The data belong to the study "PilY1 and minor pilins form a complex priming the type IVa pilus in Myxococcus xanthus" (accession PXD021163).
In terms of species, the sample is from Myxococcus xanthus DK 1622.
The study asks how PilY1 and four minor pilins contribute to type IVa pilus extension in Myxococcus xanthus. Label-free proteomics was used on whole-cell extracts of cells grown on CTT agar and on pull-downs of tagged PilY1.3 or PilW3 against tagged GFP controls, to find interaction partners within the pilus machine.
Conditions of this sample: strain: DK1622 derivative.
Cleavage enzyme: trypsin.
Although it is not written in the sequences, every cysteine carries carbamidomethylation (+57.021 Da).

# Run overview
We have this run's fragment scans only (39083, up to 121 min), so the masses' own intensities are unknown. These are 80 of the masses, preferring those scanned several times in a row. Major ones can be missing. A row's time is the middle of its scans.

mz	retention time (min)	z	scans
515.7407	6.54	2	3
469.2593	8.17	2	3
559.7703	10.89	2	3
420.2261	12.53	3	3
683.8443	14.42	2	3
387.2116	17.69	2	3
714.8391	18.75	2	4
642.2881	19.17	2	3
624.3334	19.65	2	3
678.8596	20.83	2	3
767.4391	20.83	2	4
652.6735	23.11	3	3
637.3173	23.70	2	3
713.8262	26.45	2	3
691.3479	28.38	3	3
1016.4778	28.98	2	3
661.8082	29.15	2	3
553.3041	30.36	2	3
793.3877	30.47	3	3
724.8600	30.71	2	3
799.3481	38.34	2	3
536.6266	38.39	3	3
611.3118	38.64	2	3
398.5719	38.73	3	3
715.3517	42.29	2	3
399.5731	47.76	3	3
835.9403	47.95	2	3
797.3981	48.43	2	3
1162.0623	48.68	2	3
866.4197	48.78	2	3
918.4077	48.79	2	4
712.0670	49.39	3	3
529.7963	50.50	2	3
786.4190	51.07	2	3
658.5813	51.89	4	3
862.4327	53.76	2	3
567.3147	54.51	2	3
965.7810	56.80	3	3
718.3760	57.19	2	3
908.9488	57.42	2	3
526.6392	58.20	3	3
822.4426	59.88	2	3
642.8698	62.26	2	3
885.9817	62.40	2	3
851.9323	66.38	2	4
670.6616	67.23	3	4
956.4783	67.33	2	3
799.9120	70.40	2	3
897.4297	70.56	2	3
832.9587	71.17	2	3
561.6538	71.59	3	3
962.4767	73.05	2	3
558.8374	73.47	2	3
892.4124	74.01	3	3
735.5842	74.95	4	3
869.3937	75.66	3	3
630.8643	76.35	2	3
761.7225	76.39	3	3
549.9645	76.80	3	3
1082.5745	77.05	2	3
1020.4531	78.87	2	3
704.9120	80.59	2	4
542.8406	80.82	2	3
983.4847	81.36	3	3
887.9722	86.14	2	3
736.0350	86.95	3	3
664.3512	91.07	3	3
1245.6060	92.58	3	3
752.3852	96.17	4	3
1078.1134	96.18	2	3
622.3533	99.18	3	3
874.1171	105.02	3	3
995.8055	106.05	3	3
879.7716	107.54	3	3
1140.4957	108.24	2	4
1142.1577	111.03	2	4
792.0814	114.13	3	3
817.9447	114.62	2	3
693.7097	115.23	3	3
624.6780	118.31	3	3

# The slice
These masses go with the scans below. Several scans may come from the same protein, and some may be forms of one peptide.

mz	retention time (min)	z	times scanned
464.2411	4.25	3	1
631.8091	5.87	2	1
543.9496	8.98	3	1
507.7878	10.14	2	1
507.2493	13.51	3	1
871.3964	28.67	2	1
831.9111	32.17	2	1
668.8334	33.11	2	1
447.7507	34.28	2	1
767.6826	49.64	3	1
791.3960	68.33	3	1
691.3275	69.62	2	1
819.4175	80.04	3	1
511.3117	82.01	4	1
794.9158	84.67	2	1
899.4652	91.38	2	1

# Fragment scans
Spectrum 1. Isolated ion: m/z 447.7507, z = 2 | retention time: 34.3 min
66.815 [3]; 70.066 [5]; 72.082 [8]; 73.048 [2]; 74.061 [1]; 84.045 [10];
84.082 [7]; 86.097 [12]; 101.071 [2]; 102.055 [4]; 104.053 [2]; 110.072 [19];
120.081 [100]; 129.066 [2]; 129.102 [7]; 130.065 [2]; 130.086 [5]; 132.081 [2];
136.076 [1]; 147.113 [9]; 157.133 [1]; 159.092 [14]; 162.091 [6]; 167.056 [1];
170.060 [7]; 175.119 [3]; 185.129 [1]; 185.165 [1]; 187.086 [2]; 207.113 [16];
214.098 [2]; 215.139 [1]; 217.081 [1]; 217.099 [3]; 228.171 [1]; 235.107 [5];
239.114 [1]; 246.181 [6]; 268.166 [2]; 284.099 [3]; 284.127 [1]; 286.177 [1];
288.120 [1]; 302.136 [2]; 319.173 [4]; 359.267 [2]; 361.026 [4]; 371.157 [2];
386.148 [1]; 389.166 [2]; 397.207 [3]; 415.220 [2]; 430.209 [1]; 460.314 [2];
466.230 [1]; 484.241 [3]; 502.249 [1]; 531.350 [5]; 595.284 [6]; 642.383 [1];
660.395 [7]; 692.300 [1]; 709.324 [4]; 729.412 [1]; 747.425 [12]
Best hit: FSEATLVK
Confidence: very strong
Fragment matches: immonium F = 120.081, a2 = 207.113, immonium L/I = 86.097, y7 = 747.425, immonium E-H2O = 84.045, y1 = 147.113, immonium V = 72.082, immonium K-NH3 = 84.082, y1-H2O = 129.102, y6 = 660.395, y2 = 246.181, y5 = 531.350, y1-NH3 = 130.086, b2 = 235.107, immonium E = 102.055, b2-H2O = 217.099, y3 = 359.267, y4 = 460.314, internal ATL-H2O = 268.166, internal SEAT = 389.166, internal EATL = 415.220, internal EAT = 302.136, immonium T = 74.061, y7-H2O = 729.412, internal EAT-H2O = 284.127, internal ATL = 286.177, internal TL = 215.139, internal SEA = 288.120, internal SE = 217.081, y6-H2O = 642.383, y2-H2O = 228.171

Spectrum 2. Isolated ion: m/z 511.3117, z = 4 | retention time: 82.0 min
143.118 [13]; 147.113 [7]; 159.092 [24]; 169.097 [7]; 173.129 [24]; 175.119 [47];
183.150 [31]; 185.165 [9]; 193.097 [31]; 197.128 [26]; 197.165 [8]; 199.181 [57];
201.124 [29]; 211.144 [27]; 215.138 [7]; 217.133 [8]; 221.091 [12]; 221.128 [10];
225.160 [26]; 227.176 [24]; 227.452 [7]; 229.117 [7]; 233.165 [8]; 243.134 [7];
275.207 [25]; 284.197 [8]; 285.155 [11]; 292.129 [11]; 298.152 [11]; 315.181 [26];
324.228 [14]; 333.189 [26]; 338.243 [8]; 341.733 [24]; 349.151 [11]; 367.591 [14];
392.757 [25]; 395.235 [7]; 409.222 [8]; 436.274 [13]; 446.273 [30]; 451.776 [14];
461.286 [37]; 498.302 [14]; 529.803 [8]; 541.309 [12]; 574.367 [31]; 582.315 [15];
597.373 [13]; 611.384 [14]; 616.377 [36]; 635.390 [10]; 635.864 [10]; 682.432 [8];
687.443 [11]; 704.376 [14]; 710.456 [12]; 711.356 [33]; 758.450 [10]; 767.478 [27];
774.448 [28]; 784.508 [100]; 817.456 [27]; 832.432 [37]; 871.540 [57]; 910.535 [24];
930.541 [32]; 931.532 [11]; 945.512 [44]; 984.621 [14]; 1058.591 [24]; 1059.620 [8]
Best hit: ILDRLVGYQISPLLWKK
Confidence: very strong
Fragment matches: y6 = 784.508, a2 = 199.181, y7 = 871.540, y3 = 461.286, b8 = 930.541, y4 = 574.367, b7 = 767.478, y2 = 275.207, y6^2 = 392.757, immonium W = 159.092, b2 = 227.176, b9 = 1058.591, b4 = 498.302, internal PLL = 324.228, b5 = 611.384, y8 = 984.621, y7^2 = 436.274, b6 = 710.456, internal GYQ = 349.151, b9^2 = 529.803, y1 = 147.113

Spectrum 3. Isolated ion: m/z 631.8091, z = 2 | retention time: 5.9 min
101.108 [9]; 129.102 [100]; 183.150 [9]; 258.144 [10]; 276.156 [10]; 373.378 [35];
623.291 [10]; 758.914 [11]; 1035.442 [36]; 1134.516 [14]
Best hit: KVEETEAAEEK
Confidence: strong
Fragment matches: y1-H2O = 129.102, y9 = 1035.442, y10 = 1134.516, y2-H2O = 258.144, p-NH3^2 = 623.291, y2 = 276.156, a1 = 101.108

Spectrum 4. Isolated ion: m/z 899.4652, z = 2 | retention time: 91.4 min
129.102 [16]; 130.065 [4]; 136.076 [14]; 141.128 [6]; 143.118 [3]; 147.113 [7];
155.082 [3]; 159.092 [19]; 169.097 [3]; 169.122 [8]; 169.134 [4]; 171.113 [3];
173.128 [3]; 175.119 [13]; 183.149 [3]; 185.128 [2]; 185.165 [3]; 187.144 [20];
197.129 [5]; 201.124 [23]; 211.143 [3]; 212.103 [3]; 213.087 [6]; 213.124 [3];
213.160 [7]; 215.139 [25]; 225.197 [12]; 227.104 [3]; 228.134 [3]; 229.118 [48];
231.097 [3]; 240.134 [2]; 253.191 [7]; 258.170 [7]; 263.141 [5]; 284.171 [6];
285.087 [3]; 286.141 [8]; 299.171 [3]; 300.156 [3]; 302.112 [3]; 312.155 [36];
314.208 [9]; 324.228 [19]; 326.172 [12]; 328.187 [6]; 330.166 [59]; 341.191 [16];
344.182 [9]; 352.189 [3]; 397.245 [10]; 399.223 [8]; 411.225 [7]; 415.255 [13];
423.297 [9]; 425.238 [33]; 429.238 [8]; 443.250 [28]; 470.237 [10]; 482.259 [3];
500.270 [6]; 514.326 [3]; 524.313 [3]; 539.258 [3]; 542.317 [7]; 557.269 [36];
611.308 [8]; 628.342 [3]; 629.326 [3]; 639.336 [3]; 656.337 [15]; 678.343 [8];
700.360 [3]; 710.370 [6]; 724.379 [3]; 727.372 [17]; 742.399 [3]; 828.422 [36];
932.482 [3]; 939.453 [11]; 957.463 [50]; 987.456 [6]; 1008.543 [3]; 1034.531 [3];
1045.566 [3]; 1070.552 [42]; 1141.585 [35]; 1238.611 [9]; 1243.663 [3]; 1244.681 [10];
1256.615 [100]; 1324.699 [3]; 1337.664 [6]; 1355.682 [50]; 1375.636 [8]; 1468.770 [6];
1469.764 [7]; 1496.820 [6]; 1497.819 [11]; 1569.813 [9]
Best hit: VETLVDALETAVSEGHK
Confidence: very strong
Fragment matches: y12 = 1256.615, b3 = 330.166, y13 = 1355.682, y9 = 957.463, b2 = 229.118, y10 = 1070.552, b3-H2O = 312.155, y5 = 557.269, y8 = 828.422, y11 = 1141.585, b4-H2O = 425.238, b4 = 443.250, internal TL = 215.139, a2 = 201.124, internal TL-CO = 187.144, y7 = 727.372, y3 = 341.191, y1-H2O = 129.102, y6 = 656.337, a4 = 415.255, internal ETL-H2O = 326.172, y9-H2O = 939.453, y4 = 470.237, y15 = 1569.813, internal ETL = 344.182, y12-H2O = 1238.611, internal TLV = 314.208, internal VDA = 286.141, internal LVDA = 399.223, y13^2 = 678.343, internal TLVD = 429.238, y14 13C = 1469.764, internal LV = 213.160, b5 = 542.317, y1 = 147.113, internal LVD = 328.187, y14 = 1468.770, y2 = 284.171, y13-H2O = 1337.664, internal ET-H2O = 213.087, b7-H2O = 710.370, internal TL-H2O = 197.129, b5-H2O = 524.313, internal ET = 231.097, internal LV-CO = 185.165, internal AV-CO = 143.118, y5-H2O = 539.258, internal AV = 171.113, a5 = 514.326, b6-H2O = 639.336, internal DAL = 300.156, internal AL = 185.128

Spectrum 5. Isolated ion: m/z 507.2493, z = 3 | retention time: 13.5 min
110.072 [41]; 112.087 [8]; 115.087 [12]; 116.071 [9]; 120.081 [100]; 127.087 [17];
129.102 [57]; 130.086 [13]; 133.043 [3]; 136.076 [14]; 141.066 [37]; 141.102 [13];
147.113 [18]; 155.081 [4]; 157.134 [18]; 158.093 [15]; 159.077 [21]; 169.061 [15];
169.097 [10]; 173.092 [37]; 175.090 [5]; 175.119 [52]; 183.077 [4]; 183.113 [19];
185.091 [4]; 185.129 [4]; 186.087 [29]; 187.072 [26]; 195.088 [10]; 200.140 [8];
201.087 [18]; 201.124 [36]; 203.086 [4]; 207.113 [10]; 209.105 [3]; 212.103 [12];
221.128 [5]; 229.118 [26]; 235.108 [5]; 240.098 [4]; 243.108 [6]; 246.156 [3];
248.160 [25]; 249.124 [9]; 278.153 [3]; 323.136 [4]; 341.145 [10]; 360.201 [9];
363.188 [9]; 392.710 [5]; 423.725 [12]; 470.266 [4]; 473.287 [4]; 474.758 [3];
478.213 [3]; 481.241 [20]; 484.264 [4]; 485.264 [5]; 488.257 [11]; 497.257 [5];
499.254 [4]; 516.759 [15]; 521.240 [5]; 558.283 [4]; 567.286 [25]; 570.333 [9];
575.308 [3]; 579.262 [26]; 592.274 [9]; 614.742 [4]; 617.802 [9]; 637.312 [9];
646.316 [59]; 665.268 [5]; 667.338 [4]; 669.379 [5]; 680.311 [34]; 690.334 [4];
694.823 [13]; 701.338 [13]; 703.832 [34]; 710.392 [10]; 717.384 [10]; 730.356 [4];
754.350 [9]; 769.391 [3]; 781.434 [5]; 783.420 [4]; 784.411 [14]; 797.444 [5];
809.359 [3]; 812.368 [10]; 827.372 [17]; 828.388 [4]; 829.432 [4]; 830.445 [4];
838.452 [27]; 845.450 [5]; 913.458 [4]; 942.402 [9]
Best hit: LDGTTAN(+0.98)RGEVTER
Confidence: very strong
Fragment matches: y12^2 = 646.316, y1 = 175.119, a2 = 201.124, y13^2 = 703.832, b2 = 229.118, y10^2 = 567.286, y8^2 = 481.241, y1-NH3 = 158.093, y9^2 = 516.759, y13-H2O^2 = 694.823, y7^2 = 423.725, y11^2 = 617.802, y12-H2O^2 = 637.312, immonium R-NH3 = 112.087, y7-NH3 = 829.432, y10-H2O^2 = 558.283, y6 = 690.334

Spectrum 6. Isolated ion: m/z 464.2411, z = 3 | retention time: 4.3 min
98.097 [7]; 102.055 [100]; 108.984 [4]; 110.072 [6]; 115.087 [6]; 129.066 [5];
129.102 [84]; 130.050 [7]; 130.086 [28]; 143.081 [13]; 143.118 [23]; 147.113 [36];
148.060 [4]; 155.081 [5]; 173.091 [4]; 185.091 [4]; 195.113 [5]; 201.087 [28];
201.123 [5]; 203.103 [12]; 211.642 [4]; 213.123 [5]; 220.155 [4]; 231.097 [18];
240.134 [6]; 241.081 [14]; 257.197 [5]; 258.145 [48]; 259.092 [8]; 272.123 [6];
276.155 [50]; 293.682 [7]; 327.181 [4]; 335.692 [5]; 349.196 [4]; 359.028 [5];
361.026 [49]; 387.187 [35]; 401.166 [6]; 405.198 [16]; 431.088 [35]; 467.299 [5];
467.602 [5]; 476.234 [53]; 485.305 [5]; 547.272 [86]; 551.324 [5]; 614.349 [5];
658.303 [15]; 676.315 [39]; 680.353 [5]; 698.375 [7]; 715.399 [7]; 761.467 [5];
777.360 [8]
Best hit: KKVEETEAAEEK
Confidence: very strong
Fragment matches: immonium E = 102.055, y5 = 547.272, b2^2 = 129.102, y4 = 476.234, y2 = 276.155, y2-H2O = 258.145, y6 = 676.315, y1 = 147.113, y3-H2O = 387.187, internal EA = 201.087, y1-NH3 = 130.086, internal ET = 231.097, y3 = 405.198, y6-H2O = 658.303, internal EE-H2O = 241.081, internal AA = 143.081, y3^2 = 203.103, internal EE = 259.092, y7 = 777.360, b6-NH3 = 698.375, b6 = 715.399, internal EAAE = 401.166, internal AA-CO = 115.087, internal EAA = 272.123, b4-H2O = 467.299, b2 = 257.197, b5 = 614.349, b4 = 485.305, b6-H2O^2 = 349.196, internal EA-CO = 173.091

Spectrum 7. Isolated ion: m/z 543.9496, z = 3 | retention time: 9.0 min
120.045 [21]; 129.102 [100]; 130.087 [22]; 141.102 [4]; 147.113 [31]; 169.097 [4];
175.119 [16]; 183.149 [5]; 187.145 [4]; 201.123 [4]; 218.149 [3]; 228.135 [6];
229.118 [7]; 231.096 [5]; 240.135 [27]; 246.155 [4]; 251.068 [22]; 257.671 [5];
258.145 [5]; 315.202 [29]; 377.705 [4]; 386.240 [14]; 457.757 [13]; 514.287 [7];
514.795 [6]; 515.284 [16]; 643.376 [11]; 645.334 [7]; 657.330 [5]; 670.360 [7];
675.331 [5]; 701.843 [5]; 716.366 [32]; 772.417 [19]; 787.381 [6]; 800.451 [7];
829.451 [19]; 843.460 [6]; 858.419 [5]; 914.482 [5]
Best hit: KVEETEAAEEKAPAK
Confidence: very strong
Fragment matches: y1-H2O = 129.102, y1 = 147.113, y3 = 315.202, internal APA = 240.135, y1-NH3 = 130.087, y7 = 772.417, y4 = 386.240, y6 = 643.376, y8 = 843.460, b7 = 787.381, y13^2 = 701.843, y5^2 = 257.671, b8 = 858.419, y2-NH3 = 201.123, y7-H2O^2 = 377.705, y2 = 218.149

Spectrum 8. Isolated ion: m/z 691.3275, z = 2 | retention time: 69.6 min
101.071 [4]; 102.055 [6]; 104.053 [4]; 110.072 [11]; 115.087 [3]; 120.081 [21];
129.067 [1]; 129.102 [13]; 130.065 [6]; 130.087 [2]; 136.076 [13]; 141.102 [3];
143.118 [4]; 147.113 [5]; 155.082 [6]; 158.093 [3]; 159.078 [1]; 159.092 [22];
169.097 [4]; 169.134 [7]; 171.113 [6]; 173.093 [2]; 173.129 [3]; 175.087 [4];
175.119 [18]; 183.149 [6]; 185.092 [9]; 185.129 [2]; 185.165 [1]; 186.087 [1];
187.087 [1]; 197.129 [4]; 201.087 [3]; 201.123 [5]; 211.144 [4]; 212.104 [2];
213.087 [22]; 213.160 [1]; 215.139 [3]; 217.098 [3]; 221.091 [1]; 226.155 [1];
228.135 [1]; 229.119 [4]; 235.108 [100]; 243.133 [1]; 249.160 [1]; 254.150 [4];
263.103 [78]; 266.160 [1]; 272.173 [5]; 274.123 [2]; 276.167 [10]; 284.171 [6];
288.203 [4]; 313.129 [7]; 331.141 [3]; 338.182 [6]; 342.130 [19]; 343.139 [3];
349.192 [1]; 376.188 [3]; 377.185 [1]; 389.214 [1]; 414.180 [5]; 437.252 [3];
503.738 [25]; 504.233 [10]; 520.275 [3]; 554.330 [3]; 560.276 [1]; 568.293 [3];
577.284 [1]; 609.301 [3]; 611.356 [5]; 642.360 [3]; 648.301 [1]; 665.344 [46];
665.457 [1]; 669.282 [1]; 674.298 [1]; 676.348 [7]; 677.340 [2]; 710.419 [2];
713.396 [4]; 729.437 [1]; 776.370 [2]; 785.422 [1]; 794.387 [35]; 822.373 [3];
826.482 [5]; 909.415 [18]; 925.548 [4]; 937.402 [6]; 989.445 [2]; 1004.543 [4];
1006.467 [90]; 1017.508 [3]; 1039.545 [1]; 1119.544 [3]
Best hit: DFLPDEPMVYR
Confidence: very strong
Fragment matches: a2 = 235.108, y8 = 1006.467, b2 = 263.103, y5 = 665.344, y6 = 794.387, y8^2 = 503.738, internal PD = 213.087, immonium F = 120.081, internal PDE = 342.130, y7 = 909.415, y1 = 175.119, immonium Y = 136.076, internal PD-CO = 185.092, internal LP-CO = 183.149, immonium E = 102.055, y2 = 338.182, immonium M = 104.053, internal LP = 211.144, y1-NH3 = 158.093, b3 = 376.188, y9 = 1119.544, y4 = 568.293, y3 = 437.252, y6-H2O = 776.370, y8-NH3 = 989.445, y9^2 = 560.276

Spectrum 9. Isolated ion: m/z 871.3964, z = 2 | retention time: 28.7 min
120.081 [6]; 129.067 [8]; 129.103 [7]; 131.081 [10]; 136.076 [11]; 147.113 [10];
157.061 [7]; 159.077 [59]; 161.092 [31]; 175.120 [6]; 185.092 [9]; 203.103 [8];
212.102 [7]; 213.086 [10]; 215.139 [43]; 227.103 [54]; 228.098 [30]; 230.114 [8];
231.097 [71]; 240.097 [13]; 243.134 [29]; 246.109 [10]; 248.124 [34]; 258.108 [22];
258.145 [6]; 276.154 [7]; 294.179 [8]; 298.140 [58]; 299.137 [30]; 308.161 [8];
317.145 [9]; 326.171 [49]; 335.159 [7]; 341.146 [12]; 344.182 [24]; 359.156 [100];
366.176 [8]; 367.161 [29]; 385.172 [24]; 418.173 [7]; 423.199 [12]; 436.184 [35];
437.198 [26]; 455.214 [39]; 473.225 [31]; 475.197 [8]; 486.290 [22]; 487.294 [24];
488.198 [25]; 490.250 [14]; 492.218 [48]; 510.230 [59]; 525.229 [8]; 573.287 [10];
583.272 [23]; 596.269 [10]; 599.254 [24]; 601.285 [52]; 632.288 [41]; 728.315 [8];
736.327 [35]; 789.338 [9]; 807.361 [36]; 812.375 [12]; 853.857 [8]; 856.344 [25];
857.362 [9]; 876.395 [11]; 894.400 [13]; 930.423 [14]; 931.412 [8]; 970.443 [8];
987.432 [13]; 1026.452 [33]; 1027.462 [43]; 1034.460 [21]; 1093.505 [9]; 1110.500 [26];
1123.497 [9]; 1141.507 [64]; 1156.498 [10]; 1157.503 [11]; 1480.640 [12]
Best hit: EITEQPGGPGGSPEASSAA
Confidence: very strong
Fragment matches: internal TEQ = 359.156, y14 = 1141.507, internal PEA = 298.140, b5 = 601.285, b3-H2O = 326.171, a2 = 215.139, y7 = 632.288, b4-H2O = 455.214, y3 = 248.124, y13-H2O = 1026.452, y2 = 161.092, b4 = 473.225, internal ASS-H2O = 228.098, internal PGGS = 299.137, b2 = 243.134, b12 = 1110.500, internal SPEA = 385.172, b3 = 344.182, b5-H2O = 583.272, y11 = 930.423, y12 = 987.432, b8 = 812.375, internal TEQ-H2O = 341.146, internal PGGPGG = 423.199, a5 = 573.287, internal ASS = 246.109, y4-H2O = 317.145, y14-H2O = 1123.497, internal PGGPG = 366.176, y3-H2O = 230.114, internal PGGSPE = 525.229, internal PGG = 212.102, y4 = 335.159

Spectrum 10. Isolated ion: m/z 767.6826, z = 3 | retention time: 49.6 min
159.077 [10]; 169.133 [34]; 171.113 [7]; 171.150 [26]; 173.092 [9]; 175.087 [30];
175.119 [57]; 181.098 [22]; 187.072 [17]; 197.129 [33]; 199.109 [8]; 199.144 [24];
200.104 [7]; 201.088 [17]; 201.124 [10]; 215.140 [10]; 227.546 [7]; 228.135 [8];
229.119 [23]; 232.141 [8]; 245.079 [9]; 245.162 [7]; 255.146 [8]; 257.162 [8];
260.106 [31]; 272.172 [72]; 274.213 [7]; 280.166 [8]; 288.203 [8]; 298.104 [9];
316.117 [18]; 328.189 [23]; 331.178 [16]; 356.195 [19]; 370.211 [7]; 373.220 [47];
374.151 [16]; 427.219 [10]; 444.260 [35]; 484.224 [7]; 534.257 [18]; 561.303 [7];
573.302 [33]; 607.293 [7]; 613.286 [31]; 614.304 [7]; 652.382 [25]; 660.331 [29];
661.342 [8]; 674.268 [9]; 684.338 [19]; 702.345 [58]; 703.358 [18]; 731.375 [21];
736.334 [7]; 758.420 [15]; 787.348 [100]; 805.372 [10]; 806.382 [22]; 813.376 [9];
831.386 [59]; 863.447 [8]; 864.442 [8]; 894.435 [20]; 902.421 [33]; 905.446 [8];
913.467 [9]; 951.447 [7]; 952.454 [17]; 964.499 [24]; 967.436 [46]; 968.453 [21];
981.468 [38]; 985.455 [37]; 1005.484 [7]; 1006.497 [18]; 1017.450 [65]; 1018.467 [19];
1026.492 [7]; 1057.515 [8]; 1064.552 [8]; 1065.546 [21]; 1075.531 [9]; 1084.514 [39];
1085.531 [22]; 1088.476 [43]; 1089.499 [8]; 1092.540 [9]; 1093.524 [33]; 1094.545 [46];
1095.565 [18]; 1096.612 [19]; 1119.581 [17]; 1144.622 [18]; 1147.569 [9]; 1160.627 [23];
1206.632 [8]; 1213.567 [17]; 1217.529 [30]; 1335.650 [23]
Best hit: KGDEDELPTVEADAEEEATPR
Confidence: very strong
Fragment matches: b7 = 787.348, y2 = 272.172, y9 = 1017.450, y7 = 831.386, y6 = 702.345, y1 = 175.119, y3 = 373.220, b9-H2O = 967.436, y10 = 1088.476, b10 = 1084.514, b9 = 985.455, y4 = 444.260, y8 = 902.421, y5 = 573.302, internal PTVEAD = 613.286, y11 = 1217.529, internal VE = 229.119, internal PT-H2O = 181.098, y6-H2O = 684.338, y3-NH3 = 356.195, b10-NH3^2 = 534.257, internal EAD = 316.117, internal AD = 187.072, b11 = 1213.567, internal EA = 201.088, internal TV = 201.124, internal AD-CO = 159.077, internal PTVE = 427.219, y7-H2O = 813.376, internal AT = 173.092, internal EAD-H2O = 298.104, internal DE = 245.079, b6 = 674.268, internal PT = 199.109, y2-NH3 = 255.146, b11^2 = 607.293, internal PT-CO = 171.113, b9-H2O^2 = 484.224

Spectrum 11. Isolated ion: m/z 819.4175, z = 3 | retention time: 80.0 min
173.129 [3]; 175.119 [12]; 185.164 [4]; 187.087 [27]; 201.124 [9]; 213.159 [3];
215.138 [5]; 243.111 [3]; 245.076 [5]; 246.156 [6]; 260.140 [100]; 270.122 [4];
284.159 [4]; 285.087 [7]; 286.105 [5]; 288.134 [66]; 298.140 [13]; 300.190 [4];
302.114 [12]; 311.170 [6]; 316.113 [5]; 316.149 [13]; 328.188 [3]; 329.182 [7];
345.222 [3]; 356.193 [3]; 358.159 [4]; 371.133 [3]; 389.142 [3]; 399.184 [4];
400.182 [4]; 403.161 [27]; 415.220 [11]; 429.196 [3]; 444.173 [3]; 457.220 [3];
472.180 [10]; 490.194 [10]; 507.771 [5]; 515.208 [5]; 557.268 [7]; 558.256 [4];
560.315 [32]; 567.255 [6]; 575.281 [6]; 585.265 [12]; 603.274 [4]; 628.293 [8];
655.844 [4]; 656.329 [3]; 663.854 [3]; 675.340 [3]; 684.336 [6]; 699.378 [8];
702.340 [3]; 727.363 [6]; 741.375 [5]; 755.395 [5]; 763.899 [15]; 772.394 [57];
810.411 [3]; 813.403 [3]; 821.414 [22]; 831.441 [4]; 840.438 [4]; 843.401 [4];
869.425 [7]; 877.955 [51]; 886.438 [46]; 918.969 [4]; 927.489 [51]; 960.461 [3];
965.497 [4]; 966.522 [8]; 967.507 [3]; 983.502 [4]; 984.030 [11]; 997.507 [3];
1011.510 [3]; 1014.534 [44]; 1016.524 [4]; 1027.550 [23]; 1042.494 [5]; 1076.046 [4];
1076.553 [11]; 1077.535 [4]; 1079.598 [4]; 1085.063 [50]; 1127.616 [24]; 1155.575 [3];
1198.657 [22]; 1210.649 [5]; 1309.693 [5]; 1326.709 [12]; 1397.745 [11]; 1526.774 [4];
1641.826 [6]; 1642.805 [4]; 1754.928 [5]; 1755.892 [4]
Best hit: TWDSLVLDEAQAIKNPDSQVAR
Confidence: very strong
Fragment matches: a2 = 260.140, b2 = 288.134, y7 = 772.394, y16^2 = 877.955, y17^2 = 927.489, y20^2 = 1085.063, y8 = 886.438, y9 = 1014.534, y5 = 560.315, b3 = 403.161, y10 = 1127.616, y19^2 = 1027.550, y15^2 = 821.414, y11 = 1198.657, y14^2 = 763.899, internal DSL-H2O = 298.140, internal DSL = 316.149, b5-H2O = 585.265, y1 = 175.119, y12 = 1326.709, internal WD = 302.114, y18^2 = 984.030, internal DSLV = 415.220, y20-NH3^2 = 1076.553, y13 = 1397.745, b4-H2O = 472.180, b4 = 490.194, internal SL = 201.124, y13^2 = 699.378, a5 = 575.281, b6-H2O = 684.336, y15 = 1641.826, y2 = 246.156, y9^2 = 507.771, internal DEA = 316.113, y12-NH3 = 1309.693, internal DE = 245.076, b5 = 603.274, y17-NH3^2 = 918.969, b2-H2O = 270.122, internal SLV = 300.190, internal LDE = 358.159, internal LV-CO = 185.164, y20-H2O^2 = 1076.046, internal EAQA = 400.182, y9-NH3 = 997.507, internal VLD = 328.188, internal WDS-H2O = 371.133, internal SL-CO = 173.129, y3 = 345.222, internal LDEA = 429.196, y12^2 = 663.854, b6 = 702.340, y6 = 675.340, internal WDS = 389.142, internal DEAQ = 444.173, internal LV = 213.159

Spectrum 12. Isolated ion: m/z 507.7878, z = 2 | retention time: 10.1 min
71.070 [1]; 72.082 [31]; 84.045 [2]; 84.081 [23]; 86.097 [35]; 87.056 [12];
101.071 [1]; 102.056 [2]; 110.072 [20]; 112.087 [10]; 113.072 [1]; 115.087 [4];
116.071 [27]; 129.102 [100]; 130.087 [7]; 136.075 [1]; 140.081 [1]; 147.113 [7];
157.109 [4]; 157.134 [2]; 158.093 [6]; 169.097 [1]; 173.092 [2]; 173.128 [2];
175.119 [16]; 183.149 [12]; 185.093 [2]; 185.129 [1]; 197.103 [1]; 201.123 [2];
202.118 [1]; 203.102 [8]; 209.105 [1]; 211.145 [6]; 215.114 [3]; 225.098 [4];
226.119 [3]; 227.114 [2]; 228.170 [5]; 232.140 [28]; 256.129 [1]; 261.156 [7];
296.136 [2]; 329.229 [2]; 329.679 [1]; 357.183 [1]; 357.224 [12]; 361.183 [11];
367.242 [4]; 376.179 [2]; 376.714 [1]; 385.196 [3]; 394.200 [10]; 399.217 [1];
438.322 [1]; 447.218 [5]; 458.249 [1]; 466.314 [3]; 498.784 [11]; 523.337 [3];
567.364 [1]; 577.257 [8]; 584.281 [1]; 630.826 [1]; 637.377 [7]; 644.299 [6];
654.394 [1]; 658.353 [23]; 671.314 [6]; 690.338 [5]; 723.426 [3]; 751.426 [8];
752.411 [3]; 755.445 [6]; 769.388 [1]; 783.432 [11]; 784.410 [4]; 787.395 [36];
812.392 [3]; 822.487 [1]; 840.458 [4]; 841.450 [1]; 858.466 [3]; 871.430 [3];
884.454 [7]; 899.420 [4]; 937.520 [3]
Best hit: ISRPISEGR
Confidence: very strong
Fragment matches: immonium L/I = 86.097, y2 = 232.140, y6 = 658.353, y1 = 175.119, b3 = 357.224, p-H2O^2 = 498.784, y3 = 361.183, b7 = 783.432, immonium R-NH3 = 112.087, y8-NH3 = 884.454, y1-NH3 = 158.093, a7 = 755.445, y1-H2O = 157.109, b8 = 840.458, internal RPI = 367.242, y2-NH3 = 215.114, a3 = 329.229, a2 = 173.128, b2 = 201.123, immonium E-H2O = 84.045, immonium E = 102.056, b6 = 654.394, y7-NH3^2 = 399.217, y6^2 = 329.679, b5 = 567.364

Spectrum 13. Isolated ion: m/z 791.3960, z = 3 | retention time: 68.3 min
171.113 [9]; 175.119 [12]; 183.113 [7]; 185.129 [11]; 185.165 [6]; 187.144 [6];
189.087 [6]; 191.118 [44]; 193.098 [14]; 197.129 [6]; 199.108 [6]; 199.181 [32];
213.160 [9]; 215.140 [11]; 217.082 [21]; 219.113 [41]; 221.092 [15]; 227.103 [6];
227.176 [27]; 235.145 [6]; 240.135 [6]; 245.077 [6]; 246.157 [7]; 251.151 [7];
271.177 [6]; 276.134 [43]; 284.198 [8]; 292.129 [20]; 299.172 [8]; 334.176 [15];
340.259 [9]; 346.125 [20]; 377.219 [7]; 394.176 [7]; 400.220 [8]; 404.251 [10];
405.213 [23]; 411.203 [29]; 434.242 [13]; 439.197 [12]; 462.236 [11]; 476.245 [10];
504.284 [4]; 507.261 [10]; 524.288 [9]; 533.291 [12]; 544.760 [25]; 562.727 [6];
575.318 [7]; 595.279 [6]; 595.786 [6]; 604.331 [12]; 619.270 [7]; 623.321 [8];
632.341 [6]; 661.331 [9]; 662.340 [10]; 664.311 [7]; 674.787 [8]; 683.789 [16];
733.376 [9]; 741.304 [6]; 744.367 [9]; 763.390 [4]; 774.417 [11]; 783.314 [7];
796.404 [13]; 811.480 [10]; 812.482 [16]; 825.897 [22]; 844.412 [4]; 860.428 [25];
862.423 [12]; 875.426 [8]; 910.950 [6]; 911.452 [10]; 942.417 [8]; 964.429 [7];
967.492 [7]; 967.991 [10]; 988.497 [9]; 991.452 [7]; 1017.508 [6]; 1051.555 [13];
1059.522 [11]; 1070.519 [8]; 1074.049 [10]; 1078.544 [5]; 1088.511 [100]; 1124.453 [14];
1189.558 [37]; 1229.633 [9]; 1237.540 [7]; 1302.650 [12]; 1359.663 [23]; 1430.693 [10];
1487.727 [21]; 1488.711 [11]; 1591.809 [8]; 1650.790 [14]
Best hit: FAGYLAVYGAGLTPEEEAEKEK
Confidence: very strong
Fragment matches: y9 = 1088.511, a2 = 191.118, b3 = 276.134, b2 = 219.113, y10 = 1189.558, a4 = 411.203, y9^2 = 544.760, y12 = 1359.663, internal AGYL = 405.213, y15^2 = 825.897, y14 = 1487.727, internal AGY = 292.129, internal GY = 221.092, internal GYL = 334.176, y15 = 1650.790, internal GY-CO = 193.098, y4 = 533.291, y5 = 604.331, y7 = 862.423, y11 = 1302.650, b4 = 439.197, internal LT = 215.140, internal LA = 185.129, y13 = 1430.693, y18^2 13C = 967.991, y17^2 13C = 911.452, y3 = 404.251, y14^2 = 744.367, internal AV = 171.113, y6 = 733.376, b11 = 1070.519, b6 = 623.321, internal GAGL = 299.172, y16^2 = 875.426, internal LAV = 284.198, y18^2 = 967.492, y8 = 991.452, y17^2 = 910.950, internal LT-H2O = 197.129, internal PE = 227.103, y10^2 13C = 595.786, internal LT-CO = 187.144, internal TP = 199.108, y10^2 = 595.279, y7-H2O = 844.412

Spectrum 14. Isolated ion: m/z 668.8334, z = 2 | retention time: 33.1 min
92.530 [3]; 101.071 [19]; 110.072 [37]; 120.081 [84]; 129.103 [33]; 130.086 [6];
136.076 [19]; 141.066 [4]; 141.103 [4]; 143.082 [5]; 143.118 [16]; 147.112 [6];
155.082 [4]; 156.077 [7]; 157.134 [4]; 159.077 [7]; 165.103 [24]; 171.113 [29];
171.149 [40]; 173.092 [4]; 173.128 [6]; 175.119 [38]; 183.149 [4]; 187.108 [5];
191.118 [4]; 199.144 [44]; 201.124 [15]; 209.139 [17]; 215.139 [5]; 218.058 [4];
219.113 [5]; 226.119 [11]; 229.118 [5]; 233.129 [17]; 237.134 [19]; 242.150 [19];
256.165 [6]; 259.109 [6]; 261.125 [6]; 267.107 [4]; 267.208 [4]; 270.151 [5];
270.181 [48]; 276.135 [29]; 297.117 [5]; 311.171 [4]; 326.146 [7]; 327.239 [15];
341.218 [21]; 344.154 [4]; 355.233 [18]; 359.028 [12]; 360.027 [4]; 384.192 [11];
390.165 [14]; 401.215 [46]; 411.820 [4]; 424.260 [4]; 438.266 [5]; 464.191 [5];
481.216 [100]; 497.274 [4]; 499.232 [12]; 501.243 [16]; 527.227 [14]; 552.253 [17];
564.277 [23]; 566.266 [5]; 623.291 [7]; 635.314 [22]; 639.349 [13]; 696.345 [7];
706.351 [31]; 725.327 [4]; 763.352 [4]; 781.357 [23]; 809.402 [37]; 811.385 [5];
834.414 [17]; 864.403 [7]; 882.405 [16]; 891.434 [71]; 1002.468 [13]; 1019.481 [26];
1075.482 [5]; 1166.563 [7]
Best hit: VAFQGQAAYPER
Confidence: very strong
Fragment matches: immonium F = 120.081, y8 = 891.434, y3 = 401.215, y1 = 175.119, y6 = 706.351, b2 = 171.113, y9 = 1019.481, y4 = 564.277, y5 = 635.314, immonium Q = 101.071, immonium Y = 136.076, y7 = 834.414, a2 = 143.118, y9-H2O^2 = 501.243, internal YPE = 390.165, y9-NH3 = 1002.468, y3-NH3 = 384.192, y10 = 1166.563
Further peaks fit a co-eluting peptide: VVAALTGTAAPGGNH (2+, m/z 668.35): y1 = 156.077, b2 = 199.144, b3 = 270.181, b4 = 341.218, y5 = 481.216, y6 = 552.253, y7 = 623.291, y9 = 781.357, y10 = 882.405

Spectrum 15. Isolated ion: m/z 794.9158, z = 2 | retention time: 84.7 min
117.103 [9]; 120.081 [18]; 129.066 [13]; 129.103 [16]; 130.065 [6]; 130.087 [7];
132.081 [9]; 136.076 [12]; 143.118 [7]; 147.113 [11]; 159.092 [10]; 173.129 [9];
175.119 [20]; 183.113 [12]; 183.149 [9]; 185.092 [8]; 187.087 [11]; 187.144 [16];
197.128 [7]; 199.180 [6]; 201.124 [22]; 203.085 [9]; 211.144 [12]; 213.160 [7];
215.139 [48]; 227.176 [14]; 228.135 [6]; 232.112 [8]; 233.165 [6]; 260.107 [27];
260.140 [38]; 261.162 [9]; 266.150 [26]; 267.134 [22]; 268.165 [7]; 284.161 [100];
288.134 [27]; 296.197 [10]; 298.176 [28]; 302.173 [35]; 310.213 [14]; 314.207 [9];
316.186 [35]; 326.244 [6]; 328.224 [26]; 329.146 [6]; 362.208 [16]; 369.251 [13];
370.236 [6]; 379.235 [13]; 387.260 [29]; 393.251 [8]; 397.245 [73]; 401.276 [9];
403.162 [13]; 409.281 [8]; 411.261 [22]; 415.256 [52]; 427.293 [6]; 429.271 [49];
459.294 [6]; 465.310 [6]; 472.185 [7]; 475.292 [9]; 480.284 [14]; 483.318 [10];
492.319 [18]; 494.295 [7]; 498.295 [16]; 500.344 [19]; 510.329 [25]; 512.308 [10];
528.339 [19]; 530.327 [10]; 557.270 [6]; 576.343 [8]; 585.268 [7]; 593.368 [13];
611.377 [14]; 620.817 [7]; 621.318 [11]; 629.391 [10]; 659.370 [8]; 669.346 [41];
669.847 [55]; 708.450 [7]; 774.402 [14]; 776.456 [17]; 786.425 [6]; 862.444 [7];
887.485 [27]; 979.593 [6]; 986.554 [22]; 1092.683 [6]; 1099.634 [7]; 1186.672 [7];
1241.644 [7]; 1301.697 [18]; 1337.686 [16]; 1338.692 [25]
Compared with scan 11, the neutral mass is about 867.41 Da lighter. Shared peaks include scan 11's b2 and b3. Shifted by that mass: that scan's y12 to 459.294 (y4 here), y13 to 530.327 (y5 here), y15 to 774.402 (y7 here).
Best hit: TWDSLVLDEAQAIK
Confidence: very strong
Fragment matches: a2 = 260.140, b2 = 288.134, y8 = 887.485, y9 = 986.554, y12 = 1301.697, y1-H2O = 129.103, y7 = 774.402, b3 = 403.162, y1 = 147.113, immonium W = 159.092, y5 = 530.327, y3-NH3 = 314.207, y6 = 659.370, y11 = 1186.672, y10 = 1099.634, b5-H2O = 585.268, y1-NH3 = 130.087, b4-H2O = 472.185, y4 = 459.294

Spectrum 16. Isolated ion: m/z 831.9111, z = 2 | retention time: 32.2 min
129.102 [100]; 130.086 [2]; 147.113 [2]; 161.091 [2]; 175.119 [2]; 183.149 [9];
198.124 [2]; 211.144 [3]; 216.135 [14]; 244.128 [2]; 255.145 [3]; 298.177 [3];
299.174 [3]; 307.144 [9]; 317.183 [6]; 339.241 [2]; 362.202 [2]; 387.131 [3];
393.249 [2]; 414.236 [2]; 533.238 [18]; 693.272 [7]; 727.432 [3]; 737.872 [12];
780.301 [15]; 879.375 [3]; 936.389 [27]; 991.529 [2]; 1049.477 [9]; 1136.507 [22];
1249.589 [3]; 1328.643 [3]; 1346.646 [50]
Best hit: TSKPISIGVSCPECK
Confidence: very strong
Fragment matches: y1-H2O = 129.102, y12 = 1346.646, y8 = 936.389, y10 = 1136.507, y4 = 533.238, y6 = 780.301, internal SK = 216.135, y13^2 = 737.872, y2 = 307.144, y9 = 1049.477, internal PI-CO = 183.149, y5 = 693.272, b3 = 317.183, y7 = 879.375, y11 = 1249.589, internal PI = 211.144, b3-H2O = 299.174, internal PIS = 298.177, internal CPE = 387.131, y12-H2O = 1328.643, b7 = 727.432, internal SK-H2O = 198.124, b4 = 414.236, a2 = 161.091, y1 = 147.113, y1-NH3 = 130.086, internal KPI = 339.241, internal GVS = 244.128

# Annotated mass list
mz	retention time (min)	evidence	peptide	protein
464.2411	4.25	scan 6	KKVEETEAAEEK	topA
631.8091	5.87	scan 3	KVEETEAAEEK	topA
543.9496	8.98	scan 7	KVEETEAAEEKAPAK	topA
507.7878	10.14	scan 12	ISRPISEGR	SNF2/helicase domain protein (Q1D8F3)
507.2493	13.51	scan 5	LDGTTAN(+0.98)RGEVTER	SNF2/helicase domain protein (Q1D8F3)
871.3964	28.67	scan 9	EITEQPGGPGGSPEASSAA	topA
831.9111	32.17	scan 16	TSKPISIGVSCPECK	topA
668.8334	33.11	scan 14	VAFQGQAAYPER	topA
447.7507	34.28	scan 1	FSEATLVK	topA
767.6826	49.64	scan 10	KGDEDELPTVEADAEEEATPR	topA
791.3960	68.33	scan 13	FAGYLAVYGAGLTPEEEAEKEK	topA
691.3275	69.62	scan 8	DFLPDEPMVYR	topA
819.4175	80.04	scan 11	TWDSLVLDEAQAIKNPDSQVAR	SNF2/helicase domain protein (Q1D8F3)
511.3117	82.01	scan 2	ILDRLVGYQISPLLWKK	topA
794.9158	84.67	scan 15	TWDSLVLDEAQAIK	SNF2/helicase domain protein (Q1D8F3)
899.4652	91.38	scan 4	VETLVDALETAVSEGHK	SNF2/helicase domain protein (Q1D8F3)

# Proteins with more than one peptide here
- Scans 1, 2, 3, 6, 7, 8, 9, 10, 13, 14 and 16: 11 peptides of DNA topoisomerase 1 (topA, Q1D812). These scans cover residues 98-109, 393-408, 439-459, 600-616, 786-796, 876-897, 942-949, 1141-1155 and 1224-1242 of its 1242 residues.
- Scans 4, 5, 11, 12 and 15: 5 peptides of SNF2/helicase domain protein (MXAN_2859, Q1D8F3). These scans cover residues 664-685, 732-740, 839-855 and 883-896 of its 1002 residues.